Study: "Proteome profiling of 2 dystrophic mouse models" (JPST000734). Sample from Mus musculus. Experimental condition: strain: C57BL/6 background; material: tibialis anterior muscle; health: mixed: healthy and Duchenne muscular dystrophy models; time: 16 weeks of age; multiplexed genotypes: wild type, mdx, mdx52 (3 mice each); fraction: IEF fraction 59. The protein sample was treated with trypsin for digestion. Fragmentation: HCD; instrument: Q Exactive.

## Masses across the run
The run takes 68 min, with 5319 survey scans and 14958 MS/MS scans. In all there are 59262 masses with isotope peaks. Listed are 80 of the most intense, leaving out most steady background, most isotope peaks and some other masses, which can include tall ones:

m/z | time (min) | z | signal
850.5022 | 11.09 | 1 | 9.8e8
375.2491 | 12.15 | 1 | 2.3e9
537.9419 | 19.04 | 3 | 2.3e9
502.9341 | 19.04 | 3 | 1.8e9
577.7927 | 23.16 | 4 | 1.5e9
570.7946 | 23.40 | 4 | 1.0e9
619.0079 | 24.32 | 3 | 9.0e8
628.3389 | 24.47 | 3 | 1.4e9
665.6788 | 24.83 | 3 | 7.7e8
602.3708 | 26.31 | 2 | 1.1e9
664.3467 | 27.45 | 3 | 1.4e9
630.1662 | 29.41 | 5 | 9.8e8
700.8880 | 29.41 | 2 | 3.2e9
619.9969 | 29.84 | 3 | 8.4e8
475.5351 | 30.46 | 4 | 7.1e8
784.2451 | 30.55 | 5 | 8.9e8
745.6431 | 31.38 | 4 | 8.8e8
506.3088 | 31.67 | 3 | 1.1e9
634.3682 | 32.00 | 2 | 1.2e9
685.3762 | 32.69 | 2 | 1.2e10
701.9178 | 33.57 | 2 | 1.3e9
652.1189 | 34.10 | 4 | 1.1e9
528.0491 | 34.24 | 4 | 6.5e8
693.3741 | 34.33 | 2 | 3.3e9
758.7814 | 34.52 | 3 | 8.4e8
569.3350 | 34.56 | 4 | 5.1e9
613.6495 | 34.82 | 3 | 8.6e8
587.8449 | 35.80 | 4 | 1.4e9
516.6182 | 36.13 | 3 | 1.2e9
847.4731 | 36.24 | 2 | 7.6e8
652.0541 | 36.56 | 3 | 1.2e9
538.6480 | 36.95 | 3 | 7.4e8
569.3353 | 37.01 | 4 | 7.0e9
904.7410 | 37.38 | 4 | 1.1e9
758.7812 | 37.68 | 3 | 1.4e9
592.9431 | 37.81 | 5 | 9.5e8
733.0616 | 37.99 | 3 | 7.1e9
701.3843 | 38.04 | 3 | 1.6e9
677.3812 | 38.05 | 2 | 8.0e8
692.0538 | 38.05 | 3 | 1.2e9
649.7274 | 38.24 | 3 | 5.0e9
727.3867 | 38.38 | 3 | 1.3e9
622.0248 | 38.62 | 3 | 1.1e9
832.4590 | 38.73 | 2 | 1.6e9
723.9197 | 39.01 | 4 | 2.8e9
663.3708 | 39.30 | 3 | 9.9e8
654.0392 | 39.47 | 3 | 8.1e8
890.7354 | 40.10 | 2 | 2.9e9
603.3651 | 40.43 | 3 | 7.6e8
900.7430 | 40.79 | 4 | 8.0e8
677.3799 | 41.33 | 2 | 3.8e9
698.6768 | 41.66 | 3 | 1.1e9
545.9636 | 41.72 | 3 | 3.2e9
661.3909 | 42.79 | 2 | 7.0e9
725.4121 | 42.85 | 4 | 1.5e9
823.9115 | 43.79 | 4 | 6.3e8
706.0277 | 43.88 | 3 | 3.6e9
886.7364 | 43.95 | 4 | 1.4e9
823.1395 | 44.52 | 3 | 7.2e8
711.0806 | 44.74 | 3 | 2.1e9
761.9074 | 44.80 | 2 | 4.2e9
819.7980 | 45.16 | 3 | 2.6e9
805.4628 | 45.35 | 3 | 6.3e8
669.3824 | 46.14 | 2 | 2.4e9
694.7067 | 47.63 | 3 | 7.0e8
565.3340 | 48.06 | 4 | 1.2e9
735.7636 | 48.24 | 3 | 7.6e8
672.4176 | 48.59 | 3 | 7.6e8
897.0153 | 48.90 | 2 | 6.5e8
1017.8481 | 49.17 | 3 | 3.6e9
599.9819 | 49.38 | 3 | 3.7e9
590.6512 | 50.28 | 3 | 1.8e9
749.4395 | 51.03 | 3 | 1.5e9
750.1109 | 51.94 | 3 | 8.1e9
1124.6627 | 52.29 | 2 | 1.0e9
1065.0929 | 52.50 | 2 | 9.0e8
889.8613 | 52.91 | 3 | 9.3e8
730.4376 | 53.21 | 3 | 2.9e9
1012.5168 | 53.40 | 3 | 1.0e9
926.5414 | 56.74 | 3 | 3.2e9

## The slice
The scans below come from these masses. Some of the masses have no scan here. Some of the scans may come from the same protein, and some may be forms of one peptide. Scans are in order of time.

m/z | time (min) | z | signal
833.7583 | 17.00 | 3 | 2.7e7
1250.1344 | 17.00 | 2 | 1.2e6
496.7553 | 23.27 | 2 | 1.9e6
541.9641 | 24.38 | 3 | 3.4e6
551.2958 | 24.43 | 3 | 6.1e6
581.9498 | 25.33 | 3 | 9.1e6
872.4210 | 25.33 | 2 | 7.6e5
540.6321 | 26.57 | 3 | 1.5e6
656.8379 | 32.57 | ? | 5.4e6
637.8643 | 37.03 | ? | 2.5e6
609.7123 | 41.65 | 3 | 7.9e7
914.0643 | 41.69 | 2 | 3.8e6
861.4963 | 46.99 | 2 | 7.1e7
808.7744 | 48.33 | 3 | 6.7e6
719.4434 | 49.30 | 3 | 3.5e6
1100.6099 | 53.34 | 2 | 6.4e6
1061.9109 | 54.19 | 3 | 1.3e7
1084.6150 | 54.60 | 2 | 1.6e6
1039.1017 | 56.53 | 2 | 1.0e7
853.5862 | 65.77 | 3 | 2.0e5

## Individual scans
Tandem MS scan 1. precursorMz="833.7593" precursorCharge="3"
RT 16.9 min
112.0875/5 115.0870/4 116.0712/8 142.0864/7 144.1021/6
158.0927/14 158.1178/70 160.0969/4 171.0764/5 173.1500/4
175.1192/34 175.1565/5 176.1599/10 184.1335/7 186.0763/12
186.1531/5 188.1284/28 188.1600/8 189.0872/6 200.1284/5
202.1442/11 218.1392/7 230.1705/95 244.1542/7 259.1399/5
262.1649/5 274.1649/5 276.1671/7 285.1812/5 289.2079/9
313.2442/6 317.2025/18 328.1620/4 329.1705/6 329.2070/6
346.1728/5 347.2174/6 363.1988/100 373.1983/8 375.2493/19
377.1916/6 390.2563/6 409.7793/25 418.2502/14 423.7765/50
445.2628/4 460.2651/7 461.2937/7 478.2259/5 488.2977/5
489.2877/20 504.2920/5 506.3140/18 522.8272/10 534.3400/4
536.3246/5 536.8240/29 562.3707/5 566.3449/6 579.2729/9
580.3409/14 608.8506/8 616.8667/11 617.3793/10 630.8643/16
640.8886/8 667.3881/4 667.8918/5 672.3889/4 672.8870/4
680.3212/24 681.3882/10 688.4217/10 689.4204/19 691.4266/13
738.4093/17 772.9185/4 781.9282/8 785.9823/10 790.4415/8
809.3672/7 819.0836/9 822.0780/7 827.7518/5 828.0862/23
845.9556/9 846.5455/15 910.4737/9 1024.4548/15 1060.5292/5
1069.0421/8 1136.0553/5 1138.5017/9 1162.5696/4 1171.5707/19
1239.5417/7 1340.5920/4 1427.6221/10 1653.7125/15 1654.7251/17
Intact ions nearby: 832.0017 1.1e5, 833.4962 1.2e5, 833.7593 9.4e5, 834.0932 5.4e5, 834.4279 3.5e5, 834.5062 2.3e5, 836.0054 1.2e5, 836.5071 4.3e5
What each peak is: immonium R-17 112.09, y1-17 158.09, int. ST-18 171.08, y1 175.12, int. ST 189.09, tag ion 230.17, y2-17 259.14, y2 276.17, a1 289.21, b1 317.20, y3-17 346.17, y3 363.20, a2 390.26, b2 418.25, b4^2+ 423.78, a3 461.29, y4 478.23, b3 489.29, b6^2+ 536.82, y5 579.27, b7^2+ 580.34, b8^2+ 630.86, b9-18^2+ 672.39, b9-18^2+ isotope 672.89, y6 680.32, b9^2+ 681.39, b10^2+ 738.41, b11-18^2+ 772.92, b11^2+ 781.93, y7 809.37, parent-18^3+ 827.75, parent-17^3+ 828.09, b12^2+ 845.96, b4 846.55, b13^2+ 910.47, y9 1024.45, b16-17^2+ 1060.53, b16^2+ 1069.04, y10 1138.50, y11 1239.54, y12 1340.59, y13 1427.62, y15 1653.71, y15 isotope 1654.73
Peptide call: [+229.1629]-STAK[+229.1629]PESTTNSQETTDSTR
Probability: 99%
Source protein: Proline rich basic protein 1 (Prob1, A0A087WR45)

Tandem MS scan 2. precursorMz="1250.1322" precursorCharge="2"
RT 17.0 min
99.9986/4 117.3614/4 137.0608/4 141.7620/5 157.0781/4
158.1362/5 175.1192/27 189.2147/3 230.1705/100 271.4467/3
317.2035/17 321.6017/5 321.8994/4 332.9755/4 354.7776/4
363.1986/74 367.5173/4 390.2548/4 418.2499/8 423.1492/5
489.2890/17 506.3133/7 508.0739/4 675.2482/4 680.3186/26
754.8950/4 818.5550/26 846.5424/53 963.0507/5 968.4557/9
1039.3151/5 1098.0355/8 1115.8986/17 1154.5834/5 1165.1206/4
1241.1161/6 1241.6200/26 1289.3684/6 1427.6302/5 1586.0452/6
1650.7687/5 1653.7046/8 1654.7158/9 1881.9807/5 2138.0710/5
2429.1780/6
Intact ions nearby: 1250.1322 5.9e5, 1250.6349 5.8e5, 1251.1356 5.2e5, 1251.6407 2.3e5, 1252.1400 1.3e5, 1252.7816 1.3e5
The same neutral mass as scan 1, at another charge and at about the same time. The peaks in common include that scan's b2, b3, b4, y1, y3, y6, y13 and y15.
What each peak is: y1 175.12, tag ion 230.17, b1 317.20, y3 363.20, a2 390.25, b2 418.25, b3 489.29, y6 680.32, a4 818.56, b4 846.54, b18-17^2+ 1154.58, parent-18^2+ 1241.12, parent-17^2+ 1241.62, y13 1427.63, y15 1653.70, y15 isotope 1654.72
Peptide call: [+229.1629]-STAK[+229.1629]PESTTNSQETTDSTR
Probability: 90%
Source protein: Proline rich basic protein 1 (Prob1, A0A087WR45)

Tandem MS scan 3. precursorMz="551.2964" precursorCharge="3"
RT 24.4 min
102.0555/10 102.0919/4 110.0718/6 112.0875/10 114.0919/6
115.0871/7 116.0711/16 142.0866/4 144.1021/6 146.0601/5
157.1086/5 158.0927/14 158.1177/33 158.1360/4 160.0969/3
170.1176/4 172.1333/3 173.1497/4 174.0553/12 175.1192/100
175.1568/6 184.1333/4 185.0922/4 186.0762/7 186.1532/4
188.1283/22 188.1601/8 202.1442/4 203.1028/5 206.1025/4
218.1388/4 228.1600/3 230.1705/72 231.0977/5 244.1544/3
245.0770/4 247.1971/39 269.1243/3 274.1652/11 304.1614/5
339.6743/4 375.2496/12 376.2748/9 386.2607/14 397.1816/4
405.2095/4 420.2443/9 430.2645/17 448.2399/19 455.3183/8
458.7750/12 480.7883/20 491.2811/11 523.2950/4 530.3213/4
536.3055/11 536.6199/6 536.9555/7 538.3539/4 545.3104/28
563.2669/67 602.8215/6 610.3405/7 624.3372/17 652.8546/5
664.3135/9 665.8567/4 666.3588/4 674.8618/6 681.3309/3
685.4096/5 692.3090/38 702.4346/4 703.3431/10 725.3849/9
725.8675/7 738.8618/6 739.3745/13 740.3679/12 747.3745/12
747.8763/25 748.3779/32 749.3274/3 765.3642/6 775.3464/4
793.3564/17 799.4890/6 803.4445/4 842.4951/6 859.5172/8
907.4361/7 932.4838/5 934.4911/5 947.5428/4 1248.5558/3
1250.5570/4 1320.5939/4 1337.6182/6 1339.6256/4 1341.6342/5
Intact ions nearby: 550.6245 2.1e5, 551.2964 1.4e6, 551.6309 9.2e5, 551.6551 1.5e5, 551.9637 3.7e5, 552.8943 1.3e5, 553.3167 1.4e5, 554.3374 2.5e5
What each peak is: immonium E 102.06, immonium R-17 112.09, y1-18 157.11, y1-17 158.09, y1 175.12, tag ion 230.17, y2 304.16, y3 405.21, a1 420.24, y5^2+ 430.26, b1 448.24, y6^2+ 480.79, y7-18^2+ 536.31, y7^2+ 545.31, b2 563.27, y8^2+ 602.82, b6^2+ 624.34, a3 664.31, b7-18^2+ 665.86, b7-18^2+ isotope 666.36, b7^2+ 674.86, int. ETPK[+229.1629] 685.41, b3 692.31, a4 765.36, b4-18 775.35, b4 793.36, y5-17 842.50, y5 859.52
Peptide call: [+229.1629]-W[+31.9898]DETPK[+229.1629]TER
Probability: 90%
Source protein: Splicing factor 3B subunit 1 (Sf3b1, Q99NB9)

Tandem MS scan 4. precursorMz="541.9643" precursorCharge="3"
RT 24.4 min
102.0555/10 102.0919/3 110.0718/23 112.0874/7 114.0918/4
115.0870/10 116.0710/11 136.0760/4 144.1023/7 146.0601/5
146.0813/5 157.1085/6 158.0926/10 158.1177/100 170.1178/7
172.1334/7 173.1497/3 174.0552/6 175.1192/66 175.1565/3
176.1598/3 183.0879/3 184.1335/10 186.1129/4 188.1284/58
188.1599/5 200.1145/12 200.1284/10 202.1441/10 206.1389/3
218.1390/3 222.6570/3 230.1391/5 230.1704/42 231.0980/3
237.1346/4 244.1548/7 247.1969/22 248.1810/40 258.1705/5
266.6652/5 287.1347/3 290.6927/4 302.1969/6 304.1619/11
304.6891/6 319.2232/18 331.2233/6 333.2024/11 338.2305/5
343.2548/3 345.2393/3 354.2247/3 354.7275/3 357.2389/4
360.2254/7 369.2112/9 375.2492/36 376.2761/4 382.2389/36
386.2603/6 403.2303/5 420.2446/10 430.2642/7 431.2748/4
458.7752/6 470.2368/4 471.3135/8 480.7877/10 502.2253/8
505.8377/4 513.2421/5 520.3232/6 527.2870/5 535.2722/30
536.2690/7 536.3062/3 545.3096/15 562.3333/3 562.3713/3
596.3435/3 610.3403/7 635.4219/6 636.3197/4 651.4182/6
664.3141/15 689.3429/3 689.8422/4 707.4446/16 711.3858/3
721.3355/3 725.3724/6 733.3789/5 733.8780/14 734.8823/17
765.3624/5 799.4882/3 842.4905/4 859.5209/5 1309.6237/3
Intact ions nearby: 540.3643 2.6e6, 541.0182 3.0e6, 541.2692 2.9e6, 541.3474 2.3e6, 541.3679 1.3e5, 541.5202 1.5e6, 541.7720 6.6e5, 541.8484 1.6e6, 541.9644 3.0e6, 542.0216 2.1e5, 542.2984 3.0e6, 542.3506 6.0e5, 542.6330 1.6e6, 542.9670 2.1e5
Compared with scan 3, this peptide measures about 28.00 Da lighter. The peaks in common include scan 3's y1, y2, y5, y5^2+, y6^2+ and y7^2+. Moved by the same mass, divided by the ion's charge: that scan's b1 to 420.24, b2 to 535.27, b3 to 664.31, b4 to 765.36, b6^2+ to 610.34.
What each peak is: immonium E 102.06, immonium R-17 112.09, y1-18 157.11, y1-17 158.09, y1 175.12, tag ion 230.17, y2-17 287.13, y2 304.16, b1 420.24, y5^2+ 430.26, y6^2+ 480.79, b2 535.27, y7-18^2+ 536.31, y7^2+ 545.31, b6^2+ 610.34, a3 636.32, b3 664.31, b4 765.36, y5-17 842.49, y5 859.52
Peptide call: [+229.1629]-W[+3.9949]DETPK[+229.1629]TER
Probability: 90%
Source protein: Splicing factor 3B subunit 1 (Sf3b1, Q99NB9)

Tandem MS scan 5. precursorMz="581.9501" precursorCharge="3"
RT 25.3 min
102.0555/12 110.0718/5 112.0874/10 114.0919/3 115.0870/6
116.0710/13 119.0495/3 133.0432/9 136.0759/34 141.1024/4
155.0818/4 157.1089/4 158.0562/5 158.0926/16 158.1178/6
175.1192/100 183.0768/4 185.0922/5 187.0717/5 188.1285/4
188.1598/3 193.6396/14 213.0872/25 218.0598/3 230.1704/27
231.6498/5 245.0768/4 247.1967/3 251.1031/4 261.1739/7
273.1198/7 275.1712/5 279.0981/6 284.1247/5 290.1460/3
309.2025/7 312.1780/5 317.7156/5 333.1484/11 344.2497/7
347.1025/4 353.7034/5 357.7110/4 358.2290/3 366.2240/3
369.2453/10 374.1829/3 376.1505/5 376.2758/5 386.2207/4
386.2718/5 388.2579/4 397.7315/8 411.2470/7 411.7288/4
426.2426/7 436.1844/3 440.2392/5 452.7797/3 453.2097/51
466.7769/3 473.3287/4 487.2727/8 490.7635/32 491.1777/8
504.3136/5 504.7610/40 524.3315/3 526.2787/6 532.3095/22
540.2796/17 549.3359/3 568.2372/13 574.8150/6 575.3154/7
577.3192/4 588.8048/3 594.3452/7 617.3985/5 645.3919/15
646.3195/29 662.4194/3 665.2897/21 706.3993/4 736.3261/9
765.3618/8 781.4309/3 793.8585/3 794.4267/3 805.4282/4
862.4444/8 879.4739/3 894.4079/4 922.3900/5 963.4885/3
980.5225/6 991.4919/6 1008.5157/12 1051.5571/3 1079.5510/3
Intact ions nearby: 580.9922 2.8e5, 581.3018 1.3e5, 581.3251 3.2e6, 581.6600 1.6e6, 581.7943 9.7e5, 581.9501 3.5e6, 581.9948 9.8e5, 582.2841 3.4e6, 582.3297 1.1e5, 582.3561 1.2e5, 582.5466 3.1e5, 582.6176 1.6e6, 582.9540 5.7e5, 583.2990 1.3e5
What each peak is: immonium E 102.06, immonium R-17 112.09, immonium C(cam) 133.04, immonium Y 136.08, y1-18 157.11, y1-17 158.09, y1 175.12, int. PD-28 185.09, int. GE 187.07, b1^2+ 193.64, int. PD 213.09, int. C[+57.0215]G 218.06, tag ion 230.17, int. DY-28 251.10, y2-17 273.12, b2^2+ 275.17, int. DY 279.10, int. APD 284.12, y2 290.15, y5^2+ 333.15, int. C[+57.0215]GE 347.10, int. PDY 376.15, b1 386.27, b4^2+ 411.73, y3-17 436.18, b5^2+ 440.24, y3 453.21, int. PDYD 491.18, b6^2+ 504.76, b2-17 532.31, b7^2+ 540.28, b2 549.34, y4 568.24, b8^2+ 588.80, b3-17 645.39, b9^2+ 646.32, b3 662.42, y5 665.29, y6 736.33, b4-17 805.43, b5-17 862.44, b5 879.47, y8 922.39, a6 980.52, b6-17 991.49, b6 1008.52, a7 1051.56, b7 1079.55
Peptide call: [+229.1629]-RYIC[+57.0215]GEAPDYDR
Probability: 99%
Source protein: Glutathione S-transferase Mu 5 (Gstm5, P48774)

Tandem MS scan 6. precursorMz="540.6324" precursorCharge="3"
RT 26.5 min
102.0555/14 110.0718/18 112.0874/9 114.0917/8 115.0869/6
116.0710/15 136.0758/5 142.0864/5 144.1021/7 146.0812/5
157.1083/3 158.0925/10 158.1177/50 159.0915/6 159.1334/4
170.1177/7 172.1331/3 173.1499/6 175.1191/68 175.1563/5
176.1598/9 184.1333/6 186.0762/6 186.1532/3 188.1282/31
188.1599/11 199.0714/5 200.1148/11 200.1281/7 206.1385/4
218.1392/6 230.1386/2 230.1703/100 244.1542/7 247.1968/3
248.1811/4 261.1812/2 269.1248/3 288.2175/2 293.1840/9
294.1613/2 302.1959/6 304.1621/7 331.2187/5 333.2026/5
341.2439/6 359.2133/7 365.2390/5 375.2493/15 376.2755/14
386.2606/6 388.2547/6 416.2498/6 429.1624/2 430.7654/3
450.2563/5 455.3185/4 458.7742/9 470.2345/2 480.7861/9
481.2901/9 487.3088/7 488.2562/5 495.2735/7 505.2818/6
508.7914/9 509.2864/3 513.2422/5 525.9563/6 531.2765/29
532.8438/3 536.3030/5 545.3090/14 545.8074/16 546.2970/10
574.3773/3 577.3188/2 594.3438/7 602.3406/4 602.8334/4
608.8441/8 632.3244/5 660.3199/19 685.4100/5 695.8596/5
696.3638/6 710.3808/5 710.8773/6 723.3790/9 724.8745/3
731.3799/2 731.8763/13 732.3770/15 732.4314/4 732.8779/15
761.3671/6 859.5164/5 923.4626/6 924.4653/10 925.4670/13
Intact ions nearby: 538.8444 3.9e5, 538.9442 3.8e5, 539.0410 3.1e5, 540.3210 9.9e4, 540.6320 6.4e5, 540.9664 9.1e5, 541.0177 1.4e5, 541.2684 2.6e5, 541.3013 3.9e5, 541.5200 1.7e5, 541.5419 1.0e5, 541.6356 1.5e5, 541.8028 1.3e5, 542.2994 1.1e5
Against scan 4, the neutral mass is about 4.00 Da lighter. The peaks in common include scan 4's y1, y2, y5, y6^2+ and y7^2+. Shifted by that mass: that scan's b1 to 416.25, b2 to 531.28, b3 to 660.32, b4 to 761.37.
What each peak is: immonium E 102.06, immonium R-17 112.09, y1-18 157.11, y1-17 158.09, immonium W 159.09, y1 175.12, tag ion 230.17, y2 304.16, a1 388.25, b1 416.25, y6^2+ 480.79, y6^2+ isotope 481.29, b2 531.28, y7-18^2+ 536.30, y7^2+ 545.31, y7^2+ isotope 545.81, a3 632.32, b3 660.32, int. ETPK[+229.1629] 685.41, b4 761.37, y5 859.52
Peptide call: [+229.1629]-WDETPK[+229.1629]TER
Probability: 99%
Source protein: Splicing factor 3B subunit 1 (Sf3b1, Q99NB9)

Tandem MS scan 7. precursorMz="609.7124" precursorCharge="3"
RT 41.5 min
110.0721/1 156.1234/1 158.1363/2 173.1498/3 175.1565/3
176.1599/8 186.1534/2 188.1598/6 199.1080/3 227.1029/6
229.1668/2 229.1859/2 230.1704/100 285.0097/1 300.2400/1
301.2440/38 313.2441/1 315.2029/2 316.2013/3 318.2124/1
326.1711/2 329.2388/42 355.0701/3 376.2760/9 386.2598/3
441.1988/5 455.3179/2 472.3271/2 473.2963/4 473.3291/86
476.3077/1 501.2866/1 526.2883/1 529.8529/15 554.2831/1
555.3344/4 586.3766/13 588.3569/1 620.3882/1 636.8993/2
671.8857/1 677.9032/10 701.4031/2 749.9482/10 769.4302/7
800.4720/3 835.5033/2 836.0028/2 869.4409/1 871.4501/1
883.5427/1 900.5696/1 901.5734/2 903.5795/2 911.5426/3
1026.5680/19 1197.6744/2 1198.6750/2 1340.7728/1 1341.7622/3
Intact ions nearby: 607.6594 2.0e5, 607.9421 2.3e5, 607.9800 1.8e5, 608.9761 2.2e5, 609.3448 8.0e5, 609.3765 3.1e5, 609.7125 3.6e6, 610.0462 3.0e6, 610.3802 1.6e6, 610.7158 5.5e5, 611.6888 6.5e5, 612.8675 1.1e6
What each peak is: int. PE-28 199.11, int. PE 227.10, tag ion 230.17, a1 301.24, int. PEV 326.17, b1 329.24, y1 376.28, int. PEVD 441.20, y2-18 455.32, y2 473.33, y5^2+ 529.85, int. PEVDI 554.28, b3 555.33, int. DIK[+229.1629] 586.38, y3 588.36, b7^2+ 620.39, y7^2+ 636.90, b8^2+ 677.90, int. DIK[+229.1629]D 701.40, y9^2+ 749.95, b5 769.43, int. PEVDIK[+229.1629] 911.54
Peptide call: [+229.1629]-VPEVDIK[+229.1629]DPK[+229.1629]
Probability: 99%
Source protein: AHNAK nucleoprotein (Ahnak, E9Q616)

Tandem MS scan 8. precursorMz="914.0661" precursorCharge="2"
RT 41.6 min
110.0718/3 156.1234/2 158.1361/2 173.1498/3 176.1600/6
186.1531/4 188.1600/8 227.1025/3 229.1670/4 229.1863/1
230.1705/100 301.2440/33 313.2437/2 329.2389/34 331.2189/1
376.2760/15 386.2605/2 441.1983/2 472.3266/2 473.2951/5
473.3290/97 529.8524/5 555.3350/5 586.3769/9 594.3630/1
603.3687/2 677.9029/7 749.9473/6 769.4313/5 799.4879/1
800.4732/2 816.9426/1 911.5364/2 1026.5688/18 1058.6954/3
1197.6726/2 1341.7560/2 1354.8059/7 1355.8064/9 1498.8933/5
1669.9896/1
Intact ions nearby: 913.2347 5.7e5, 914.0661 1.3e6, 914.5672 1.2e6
Same neutral mass as scan 7, in a different charge state and at about the same time. Shared peaks include that scan's b1, b3, b5, b8^2+, y1, y2, y5^2+ and y9^2+.
What each peak is: int. PE 227.10, tag ion 230.17, a1 301.24, b1 329.24, y1 376.28, int. PEVD 441.20, int. K[+229.1629]D 473.30, y2 473.33, y5^2+ 529.85, b3 555.34, int. DIK[+229.1629] 586.38, b8^2+ 677.90, y9^2+ 749.95, b5 769.43, int. PEVDIK[+229.1629] 911.54, y5 1058.70, b8 1354.81, b8 isotope 1355.81, y9 1498.89
Peptide call: [+229.1629]-VPEVDIK[+229.1629]DPK[+229.1629]
Probability: 99%
Source protein: AHNAK nucleoprotein (Ahnak, E9Q616)

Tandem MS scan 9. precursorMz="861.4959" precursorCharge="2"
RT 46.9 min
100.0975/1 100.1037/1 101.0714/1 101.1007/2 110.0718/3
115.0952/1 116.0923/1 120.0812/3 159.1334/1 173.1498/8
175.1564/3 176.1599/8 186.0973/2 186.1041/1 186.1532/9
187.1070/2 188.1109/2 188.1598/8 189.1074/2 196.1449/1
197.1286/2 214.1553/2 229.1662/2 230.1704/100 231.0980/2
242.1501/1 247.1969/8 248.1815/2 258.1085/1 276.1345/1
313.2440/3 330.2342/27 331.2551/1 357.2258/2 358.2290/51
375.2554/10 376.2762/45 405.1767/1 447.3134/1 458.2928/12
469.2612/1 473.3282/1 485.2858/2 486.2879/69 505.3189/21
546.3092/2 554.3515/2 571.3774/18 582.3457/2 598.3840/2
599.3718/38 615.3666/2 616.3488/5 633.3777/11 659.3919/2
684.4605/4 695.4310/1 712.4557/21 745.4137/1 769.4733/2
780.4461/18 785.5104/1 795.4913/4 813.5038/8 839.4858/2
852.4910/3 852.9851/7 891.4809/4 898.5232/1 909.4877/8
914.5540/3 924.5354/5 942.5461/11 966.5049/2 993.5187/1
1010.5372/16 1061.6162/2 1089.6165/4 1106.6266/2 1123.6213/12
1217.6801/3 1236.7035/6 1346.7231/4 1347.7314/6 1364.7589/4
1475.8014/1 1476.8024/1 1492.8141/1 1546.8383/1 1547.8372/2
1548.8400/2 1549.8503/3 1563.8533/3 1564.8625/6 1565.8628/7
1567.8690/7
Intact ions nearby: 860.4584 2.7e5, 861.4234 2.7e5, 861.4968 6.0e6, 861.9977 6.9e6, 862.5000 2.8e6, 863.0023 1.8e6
What each peak is: immonium Q 101.07, immonium F 120.08, int. QI-28 214.16, tag ion 230.17, int. TE 231.10, int. QI 242.15, int. QE 258.11, int. FQ 276.13, a1 330.23, b1 358.23, y1 376.28, int. EFQ 405.18, a2 458.29, b2-17 469.26, b2 486.29, y2 505.32, a3 571.38, b3-17 582.35, b3 599.37, y3-18 615.37, y3-17 616.35, y3 633.38, a4 684.46, b4-17 695.43, b4 712.46, y4 780.45, a5 785.51, b5-18 795.49, b5 813.50, parent-18^2+ 852.49, parent-17^2+ 852.99, y5-18 891.48, y5 909.49, a6 914.55, b6-18 924.54, b6 942.55, y6-17 993.52, y6 1010.54, a7 1061.62, b7 1089.62, y7 1123.62, b8 1217.68, y8 1236.70, b9 1346.72, y9-17 1347.73, y9 1364.76
Peptide call: [+229.1629]-QQILTEFQEK[+229.1629]
Probability: 99%
Source protein: Serine protease inhibitor A3N (Serpina3n, Q91WP6)

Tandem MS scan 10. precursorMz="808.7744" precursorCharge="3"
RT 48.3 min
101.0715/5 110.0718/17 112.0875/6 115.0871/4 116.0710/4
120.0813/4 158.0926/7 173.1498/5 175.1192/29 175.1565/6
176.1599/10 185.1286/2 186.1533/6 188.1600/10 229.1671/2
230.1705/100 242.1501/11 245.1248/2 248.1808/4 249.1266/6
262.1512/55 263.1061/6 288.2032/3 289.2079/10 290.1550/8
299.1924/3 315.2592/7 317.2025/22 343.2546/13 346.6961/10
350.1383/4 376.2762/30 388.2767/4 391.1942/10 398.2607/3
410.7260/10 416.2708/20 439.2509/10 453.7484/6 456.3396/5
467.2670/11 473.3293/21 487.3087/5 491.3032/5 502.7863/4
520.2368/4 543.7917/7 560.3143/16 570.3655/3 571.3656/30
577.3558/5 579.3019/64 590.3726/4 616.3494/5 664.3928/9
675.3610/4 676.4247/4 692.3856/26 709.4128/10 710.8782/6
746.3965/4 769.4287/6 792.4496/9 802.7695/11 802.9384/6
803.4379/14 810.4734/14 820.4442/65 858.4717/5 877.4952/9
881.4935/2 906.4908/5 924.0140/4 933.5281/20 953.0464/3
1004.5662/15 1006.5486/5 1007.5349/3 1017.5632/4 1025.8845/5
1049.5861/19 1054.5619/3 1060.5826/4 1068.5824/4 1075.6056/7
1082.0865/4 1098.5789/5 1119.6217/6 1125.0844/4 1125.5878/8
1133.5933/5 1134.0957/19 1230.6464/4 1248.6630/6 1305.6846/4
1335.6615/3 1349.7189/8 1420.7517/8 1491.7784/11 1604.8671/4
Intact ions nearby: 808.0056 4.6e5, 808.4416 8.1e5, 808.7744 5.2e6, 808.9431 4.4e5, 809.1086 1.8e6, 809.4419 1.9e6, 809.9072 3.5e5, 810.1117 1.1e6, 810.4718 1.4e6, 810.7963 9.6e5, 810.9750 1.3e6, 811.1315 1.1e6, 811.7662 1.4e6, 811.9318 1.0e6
What each peak is: immonium Q 101.07, immonium R-17 112.09, y1-17 158.09, y1 175.12, int. IA 185.13, tag ion 230.17, int. LQ 242.15, y2-17 245.12, y2 262.15, int. VM[+31.9898] 263.11, a1 289.21, b1 317.20, a2 388.28, y3 391.19, b2-18 398.26, b2 416.27, y5^2+ 439.25, int. EK[+229.1629] 487.31, y4 520.24, y7^2+ 560.31, b3 579.30, int. EK[+229.1629]E 616.35, a4 664.39, y9^2+ 675.36, b4 692.39, y10^2+ 710.88, y11^2+ 746.40, a5 792.45, parent-18^3+ 802.77, y12^2+ 802.94, b5 820.44, y5 877.50, b6 933.53, b13^2+ 953.05, b7 1004.57, b14^2+ 1017.56, y16^2+ 1054.56, b8 1075.61, b15^2+ 1082.09, y7 1119.62, y8-18 1230.65, y8 1248.66, b10 1305.68, y9 1349.72, y10 1420.75, y11 1491.78, y12 1604.87
Peptide call: [+229.1629]-SVM[+31.9898]LQIAATELEK[+229.1629]EESR
Probability: 90%
Source protein: Troponin I, fast skeletal muscle (Tnni2, P13412)

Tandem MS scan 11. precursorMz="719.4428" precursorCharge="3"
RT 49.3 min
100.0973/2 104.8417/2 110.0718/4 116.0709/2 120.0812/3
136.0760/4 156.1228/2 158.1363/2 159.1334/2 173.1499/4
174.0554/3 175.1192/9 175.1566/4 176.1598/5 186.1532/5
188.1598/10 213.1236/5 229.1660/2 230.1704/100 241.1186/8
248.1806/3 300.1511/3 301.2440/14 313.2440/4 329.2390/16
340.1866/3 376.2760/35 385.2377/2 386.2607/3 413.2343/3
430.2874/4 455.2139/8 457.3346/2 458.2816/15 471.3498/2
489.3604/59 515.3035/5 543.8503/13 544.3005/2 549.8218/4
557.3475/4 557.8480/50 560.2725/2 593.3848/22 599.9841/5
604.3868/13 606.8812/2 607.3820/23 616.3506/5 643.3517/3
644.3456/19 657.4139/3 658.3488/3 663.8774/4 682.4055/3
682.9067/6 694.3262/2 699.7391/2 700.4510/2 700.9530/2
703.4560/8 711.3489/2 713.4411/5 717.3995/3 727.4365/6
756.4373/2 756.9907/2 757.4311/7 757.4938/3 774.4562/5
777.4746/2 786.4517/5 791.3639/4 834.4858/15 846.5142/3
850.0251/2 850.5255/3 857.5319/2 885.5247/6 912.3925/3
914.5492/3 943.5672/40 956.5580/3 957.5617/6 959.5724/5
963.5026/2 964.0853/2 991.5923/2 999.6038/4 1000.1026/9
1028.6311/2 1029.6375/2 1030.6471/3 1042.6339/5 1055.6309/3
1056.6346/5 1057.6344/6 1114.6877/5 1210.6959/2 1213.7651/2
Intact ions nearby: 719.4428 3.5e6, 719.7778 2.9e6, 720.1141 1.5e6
What each peak is: int. PE[+14.0157]-28 213.12, tag ion 230.17, int. PE[+14.0157] 241.12, a1 301.24, b1 329.24, int. VPE[+14.0157] 340.19, y1 376.28, a2 430.29, int. PE[+14.0157]VD 455.21, int. K[+229.1629]V 457.33, b2 458.28, y2-18 471.35, y2 489.36, b3 515.30, b6^2+ 557.85, y3 604.39, b7^2+ 607.38, a4 616.35, b4 644.35, int. GEIK[+229.1629] 657.41, y8^2+ 700.45, y8^2+ isotope 700.95, y4 703.46, parent-18^3+ 713.44, b9^2+ 727.44, y9^2+ 756.99, b5 757.43, y9^2+ isotope 757.49, b11^2+ 834.49, y5 846.51, y11^2+ 850.03, y11^2+ isotope 850.53, y12^2+ 914.55, y6 943.57, y7 1042.63, b6 1114.69, b7 1213.77
Peptide call: [+229.1629]-VEGEIK[+229.1629]VPE[+14.0157]VDIK[+229.1629]
Probability: 90%
Source protein: AHNAK nucleoprotein (Ahnak, E9Q616)

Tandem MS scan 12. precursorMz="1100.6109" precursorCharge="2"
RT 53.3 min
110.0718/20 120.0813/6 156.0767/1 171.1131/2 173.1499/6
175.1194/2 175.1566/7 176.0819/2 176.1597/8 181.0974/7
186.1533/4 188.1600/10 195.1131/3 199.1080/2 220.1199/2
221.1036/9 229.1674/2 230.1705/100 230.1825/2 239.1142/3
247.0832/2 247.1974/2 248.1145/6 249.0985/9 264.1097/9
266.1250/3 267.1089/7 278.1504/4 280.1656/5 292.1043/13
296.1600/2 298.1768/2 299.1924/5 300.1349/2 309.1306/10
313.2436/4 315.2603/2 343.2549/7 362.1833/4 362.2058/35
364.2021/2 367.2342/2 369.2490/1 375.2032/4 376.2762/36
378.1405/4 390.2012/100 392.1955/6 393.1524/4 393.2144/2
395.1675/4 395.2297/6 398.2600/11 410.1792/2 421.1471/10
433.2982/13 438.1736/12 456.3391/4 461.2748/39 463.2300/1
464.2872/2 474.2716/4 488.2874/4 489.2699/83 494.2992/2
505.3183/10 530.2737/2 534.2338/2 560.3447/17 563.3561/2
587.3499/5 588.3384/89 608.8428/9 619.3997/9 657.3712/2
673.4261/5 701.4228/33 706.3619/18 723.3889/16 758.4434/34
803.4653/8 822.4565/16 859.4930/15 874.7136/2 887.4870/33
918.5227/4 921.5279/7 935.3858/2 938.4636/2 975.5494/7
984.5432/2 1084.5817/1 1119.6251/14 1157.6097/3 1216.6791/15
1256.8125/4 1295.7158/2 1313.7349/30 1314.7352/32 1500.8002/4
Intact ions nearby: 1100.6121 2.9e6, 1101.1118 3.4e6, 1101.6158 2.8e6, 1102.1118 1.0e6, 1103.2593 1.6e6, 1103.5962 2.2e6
What each peak is: int. LG 171.11, int. PT-18 181.10, int. PP 195.11, int. PT 199.11, tag ion 230.17, int. PPT-18 278.15, int. PTV-18 280.17, int. PPT 296.16, int. PTV 298.18, a1 362.21, int. VVLG 369.25, y1 376.28, b1 390.20, int. PPPT 393.21, int. PPTV 395.23, a2 461.27, y2-17 488.29, b2 489.27, int. PPTVV 494.30, y2 505.32, a3 560.34, b3 588.34, y8^2+ 608.84, y9^2+ 657.37, a4 673.43, b4 701.42, y3-17 706.36, y3 723.39, b5 758.44, y4 822.46, a6 859.49, b6 887.49, y5 921.53, b7 984.54, y7 1119.63, y8 1216.68, y9-18 1295.72, y9 1313.73, y9 isotope 1314.74
Peptide call: [+229.1629]-C[+57.0215]VVLGEPPPTVVW[+31.9898]EK[+229.1629]
Probability: 90%
Source protein: Obscurin-like protein 1 (Obsl1, D3YYU8)

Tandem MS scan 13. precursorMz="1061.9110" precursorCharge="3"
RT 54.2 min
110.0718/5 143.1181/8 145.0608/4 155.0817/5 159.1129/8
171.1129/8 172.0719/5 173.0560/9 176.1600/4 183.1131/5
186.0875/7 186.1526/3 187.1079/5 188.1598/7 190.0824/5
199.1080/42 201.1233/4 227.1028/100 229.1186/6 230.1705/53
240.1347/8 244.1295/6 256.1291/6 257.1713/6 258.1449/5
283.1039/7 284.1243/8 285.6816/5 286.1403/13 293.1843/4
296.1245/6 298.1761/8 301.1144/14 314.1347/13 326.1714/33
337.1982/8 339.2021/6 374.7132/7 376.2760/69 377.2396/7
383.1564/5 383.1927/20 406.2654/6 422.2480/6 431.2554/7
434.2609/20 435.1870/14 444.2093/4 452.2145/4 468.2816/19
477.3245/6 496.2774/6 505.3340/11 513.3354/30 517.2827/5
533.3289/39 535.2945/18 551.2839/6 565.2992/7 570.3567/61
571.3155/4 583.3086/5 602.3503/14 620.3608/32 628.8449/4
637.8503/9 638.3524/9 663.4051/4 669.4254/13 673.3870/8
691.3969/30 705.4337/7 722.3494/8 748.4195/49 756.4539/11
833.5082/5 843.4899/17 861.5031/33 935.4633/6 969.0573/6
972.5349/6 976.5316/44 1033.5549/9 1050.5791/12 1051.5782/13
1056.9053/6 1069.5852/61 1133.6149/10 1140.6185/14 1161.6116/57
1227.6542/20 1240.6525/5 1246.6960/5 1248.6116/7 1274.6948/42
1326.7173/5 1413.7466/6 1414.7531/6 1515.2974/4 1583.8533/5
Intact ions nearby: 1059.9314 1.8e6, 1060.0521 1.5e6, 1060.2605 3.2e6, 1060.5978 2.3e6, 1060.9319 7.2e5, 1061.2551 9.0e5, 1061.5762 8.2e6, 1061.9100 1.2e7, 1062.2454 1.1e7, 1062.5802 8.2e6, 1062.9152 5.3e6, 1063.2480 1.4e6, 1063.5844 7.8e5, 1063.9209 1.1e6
What each peak is: immonium H 110.07, int. GL-28 143.12, int. DG-28 145.06, int. VS-28 159.11, int. GL 171.11, int. DG 173.06, int. LS-18 183.11, int. GQ 186.09, int. VS 187.11, int. PE-28 199.11, int. LS 201.12, int. PE 227.10, int. LD 229.12, tag ion 230.17, int. VSA-18 240.13, int. GVS 244.13, int. SAP 256.13, y2^2+ 257.17, int. VSA 258.14, y3^2+ 285.68, int. GLD 286.14, int. PES-18 296.12, int. DGQ 301.11, int. PES 314.13, int. PEV 326.17, int. QIP 339.20, y1 376.28, b1 377.24, int. PEVG 383.19, a2 406.27, y6^2+ 422.25, b2 434.26, int. PEVGL 496.28, a3 505.33, y2 513.34, b3 533.33, y8^2+ 535.29, y3 570.36, int. PEVGLS 583.31, b4-18 602.35, b4 620.36, a5 663.41, y4 669.43, b5-18 673.39, b5 691.40, b6 748.42, y5 756.45, a7 833.51, y6 843.49, b7 861.50, y7 972.53, b8 976.53, b9 1033.55, y8-18 1051.58, y8 1069.59, a10 1133.61, y9 1140.62, b10 1161.61, y10 1227.65, a11 1246.70, b11 1274.69, y11 1326.72, y12 1413.75, y12 isotope 1414.75, y14 1583.85
Peptide call: [+229.1629]-FGVSAGLDGQIPEVGLSVSAPESSVGHK[+229.1629] selected as M+1
Probability: 99%
Source protein: AHNAK nucleoprotein (Ahnak, E9Q616)

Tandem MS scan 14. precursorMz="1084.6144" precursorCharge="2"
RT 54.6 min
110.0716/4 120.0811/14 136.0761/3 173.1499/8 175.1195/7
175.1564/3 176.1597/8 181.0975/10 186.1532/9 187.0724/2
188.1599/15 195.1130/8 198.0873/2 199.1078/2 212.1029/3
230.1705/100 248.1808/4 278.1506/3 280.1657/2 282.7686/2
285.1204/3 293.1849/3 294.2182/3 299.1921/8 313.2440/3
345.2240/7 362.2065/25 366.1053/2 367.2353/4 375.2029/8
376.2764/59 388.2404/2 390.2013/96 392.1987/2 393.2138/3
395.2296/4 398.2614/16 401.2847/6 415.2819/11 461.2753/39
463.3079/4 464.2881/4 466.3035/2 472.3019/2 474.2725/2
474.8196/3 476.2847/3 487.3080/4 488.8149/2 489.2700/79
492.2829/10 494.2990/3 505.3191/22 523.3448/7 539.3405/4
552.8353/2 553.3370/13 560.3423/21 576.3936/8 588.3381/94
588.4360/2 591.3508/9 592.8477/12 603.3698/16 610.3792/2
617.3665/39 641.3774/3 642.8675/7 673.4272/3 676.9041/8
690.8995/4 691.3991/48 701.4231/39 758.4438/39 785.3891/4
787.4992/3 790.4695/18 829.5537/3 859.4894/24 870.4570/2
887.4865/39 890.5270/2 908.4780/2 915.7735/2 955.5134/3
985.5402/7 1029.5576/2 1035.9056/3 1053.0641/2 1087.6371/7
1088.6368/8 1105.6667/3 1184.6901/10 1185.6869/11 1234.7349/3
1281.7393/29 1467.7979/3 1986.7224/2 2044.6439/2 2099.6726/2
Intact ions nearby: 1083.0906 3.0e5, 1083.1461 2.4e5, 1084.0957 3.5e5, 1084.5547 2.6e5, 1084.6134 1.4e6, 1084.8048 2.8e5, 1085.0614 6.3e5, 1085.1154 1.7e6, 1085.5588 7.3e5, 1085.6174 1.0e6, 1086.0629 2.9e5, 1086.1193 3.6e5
Compared with scan 12, this peptide measures about 31.99 Da lighter. Recurring here: that scan's b1, b2, b3, b4, b5, b6, y1 and y2. Moved by the same mass, divided by the ion's charge: that scan's y3 to 691.40, y4 to 790.47, y7 to 1087.64, y8 to 1184.69, y8^2+ to 592.85.
What each peak is: int. PT-18 181.10, int. GE 187.07, int. PP 195.11, int. PT 199.11, tag ion 230.17, a1 362.21, y1 376.28, b1 390.20, int. PPPT 393.21, int. PPTV 395.23, a2 461.28, y2-18 487.31, b2 489.27, int. PPPTV 492.28, int. PPTVV 494.30, y2 505.32, a3 560.34, b3 588.34, int. PPPTVV 591.35, y8^2+ 592.85, y9^2+ 641.38, a4 673.43, y3 691.40, b4 701.42, b5 758.44, y4 790.47, a6 859.49, b6 887.49, y7 1087.64, y7 isotope 1088.64, y8 1184.69, y8 isotope 1185.69, y9 1281.74, y11 1467.80
Peptide call: [+229.1629]-C[+57.0215]VVLGEPPPTVVWEK[+229.1629]
Probability: 99%
Source protein: Obscurin-like protein 1 (Obsl1, D3YYU8)

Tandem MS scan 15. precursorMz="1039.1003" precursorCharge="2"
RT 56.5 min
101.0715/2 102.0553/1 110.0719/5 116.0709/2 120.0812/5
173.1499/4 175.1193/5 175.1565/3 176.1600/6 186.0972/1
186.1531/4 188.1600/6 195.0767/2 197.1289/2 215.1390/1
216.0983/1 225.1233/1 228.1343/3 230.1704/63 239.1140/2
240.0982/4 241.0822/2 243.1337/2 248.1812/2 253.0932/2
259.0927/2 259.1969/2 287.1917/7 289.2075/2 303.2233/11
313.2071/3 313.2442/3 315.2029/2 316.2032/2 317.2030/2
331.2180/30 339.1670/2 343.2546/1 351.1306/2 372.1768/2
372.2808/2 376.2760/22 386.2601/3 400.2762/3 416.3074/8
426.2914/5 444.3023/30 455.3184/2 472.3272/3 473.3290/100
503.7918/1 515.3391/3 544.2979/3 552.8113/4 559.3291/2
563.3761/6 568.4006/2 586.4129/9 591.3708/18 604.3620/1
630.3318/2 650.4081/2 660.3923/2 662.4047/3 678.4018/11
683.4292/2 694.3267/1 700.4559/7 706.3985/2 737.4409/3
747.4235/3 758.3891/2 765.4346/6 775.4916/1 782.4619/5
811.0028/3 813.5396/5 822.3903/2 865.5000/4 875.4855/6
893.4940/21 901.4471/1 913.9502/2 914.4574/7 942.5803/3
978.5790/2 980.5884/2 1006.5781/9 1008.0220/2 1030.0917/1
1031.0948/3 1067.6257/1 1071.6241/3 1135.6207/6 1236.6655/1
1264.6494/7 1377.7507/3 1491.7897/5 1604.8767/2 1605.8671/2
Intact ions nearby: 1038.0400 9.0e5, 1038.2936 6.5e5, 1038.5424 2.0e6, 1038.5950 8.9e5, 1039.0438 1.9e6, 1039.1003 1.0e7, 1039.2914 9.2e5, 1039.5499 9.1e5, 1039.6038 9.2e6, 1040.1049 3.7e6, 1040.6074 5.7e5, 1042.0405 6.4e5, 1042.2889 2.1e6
What each peak is: immonium Q 101.07, immonium E 102.06, immonium F 120.08, int. IE-28 215.14, int. SQ 216.10, int. IE-18 225.12, int. LN 228.13, tag ion 230.17, int. EE-18 241.08, int. IE 243.13, int. EE 259.09, a1 303.22, b1 331.22, int. IEE 372.18, y1 376.28, a2 416.31, b2-18 426.29, b2 444.30, y2-18 455.32, y2 473.33, a3 563.38, y3-18 568.40, y3 586.41, b3 591.37, a4 650.41, b4-18 660.39, b4 678.40, y4-17 683.43, y4 700.46, a5 737.44, b5-18 747.42, b5 765.43, y5 813.54, a6 865.50, b6-18 875.49, b6 893.49, y6 942.58, a7 978.58, b7 1006.58, parent-18^2+ 1030.09, y7 1071.62, b8 1135.62, b10 1377.75, b11 1491.79, b12 1604.88, b12 isotope 1605.87
Peptide call: [+229.1629]-TLFSSQIEELNLPK[+229.1629]
Probability: 99%
Source protein: Serine (or cysteine) peptidase inhibitor, clade A, member 3K (Serpina3k, A0A0R4J0I1)

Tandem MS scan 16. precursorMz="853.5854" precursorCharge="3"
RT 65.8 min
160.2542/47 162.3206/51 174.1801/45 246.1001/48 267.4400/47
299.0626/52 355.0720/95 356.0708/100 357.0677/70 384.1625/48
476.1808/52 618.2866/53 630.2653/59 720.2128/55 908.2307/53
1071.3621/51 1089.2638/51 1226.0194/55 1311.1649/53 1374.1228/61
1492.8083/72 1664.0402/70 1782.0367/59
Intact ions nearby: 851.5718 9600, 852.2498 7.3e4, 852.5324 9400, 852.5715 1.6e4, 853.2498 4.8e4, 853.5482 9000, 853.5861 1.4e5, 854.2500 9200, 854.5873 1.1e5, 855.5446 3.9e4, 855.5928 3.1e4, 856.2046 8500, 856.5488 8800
What each peak is: nothing assigned
Peptide call: unidentified

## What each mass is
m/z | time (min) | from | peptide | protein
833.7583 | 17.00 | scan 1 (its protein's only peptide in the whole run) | [+229.1629]-STAK[+229.1629]PESTTNSQETTDSTR | Prob1 (rests on one peptide)
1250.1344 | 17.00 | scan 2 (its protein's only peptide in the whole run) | [+229.1629]-STAK[+229.1629]PESTTNSQETTDSTR | Prob1 (rests on one peptide)
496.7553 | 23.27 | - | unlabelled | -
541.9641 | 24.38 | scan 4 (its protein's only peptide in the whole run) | [+229.1629]-W[+3.9949]DETPK[+229.1629]TER | Sf3b1 (rests on one peptide)
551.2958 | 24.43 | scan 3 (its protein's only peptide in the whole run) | [+229.1629]-W[+31.9898]DETPK[+229.1629]TER | Sf3b1 (rests on one peptide)
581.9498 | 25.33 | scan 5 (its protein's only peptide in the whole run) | [+229.1629]-RYIC[+57.0215]GEAPDYDR | Gstm5 (rests on one peptide)
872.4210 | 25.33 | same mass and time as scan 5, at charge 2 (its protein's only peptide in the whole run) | [+229.1629]-RYIC[+57.0215]GEAPDYDR | Gstm5 (rests on one peptide)
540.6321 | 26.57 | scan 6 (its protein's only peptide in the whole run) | [+229.1629]-WDETPK[+229.1629]TER | Sf3b1 (rests on one peptide)
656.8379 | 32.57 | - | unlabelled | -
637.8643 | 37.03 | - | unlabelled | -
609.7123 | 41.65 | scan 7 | [+229.1629]-VPEVDIK[+229.1629]DPK[+229.1629] | Ahnak
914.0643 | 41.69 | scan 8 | [+229.1629]-VPEVDIK[+229.1629]DPK[+229.1629] | Ahnak
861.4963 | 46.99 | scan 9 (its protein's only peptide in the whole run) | [+229.1629]-QQILTEFQEK[+229.1629] | Serpina3n (rests on one peptide)
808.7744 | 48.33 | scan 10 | [+229.1629]-SVM[+31.9898]LQIAATELEK[+229.1629]EESR | Tnni2
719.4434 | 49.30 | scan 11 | [+229.1629]-VEGEIK[+229.1629]VPE[+14.0157]VDIK[+229.1629] | Ahnak
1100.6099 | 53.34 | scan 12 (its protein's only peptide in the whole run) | [+229.1629]-C[+57.0215]VVLGEPPPTVVW[+31.9898]EK[+229.1629] | Obsl1 (rests on one peptide)
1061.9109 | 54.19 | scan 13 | [+229.1629]-FGVSAGLDGQIPEVGLSVSAPESSVGHK[+229.1629] selected as M+1 | Ahnak
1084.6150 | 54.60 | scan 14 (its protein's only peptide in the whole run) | [+229.1629]-C[+57.0215]VVLGEPPPTVVWEK[+229.1629] | Obsl1 (rests on one peptide)
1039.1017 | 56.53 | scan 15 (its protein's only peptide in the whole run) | [+229.1629]-TLFSSQIEELNLPK[+229.1629] | Serpina3k (rests on one peptide)
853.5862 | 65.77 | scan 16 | unlabelled | -

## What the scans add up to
- Scans 7, 8, 11 and 13: 3 peptides of AHNAK nucleoprotein (Ahnak, E9Q616). These scans cover residues 316-343, 2590-2602 and 3558-3567 of its 5656 residues.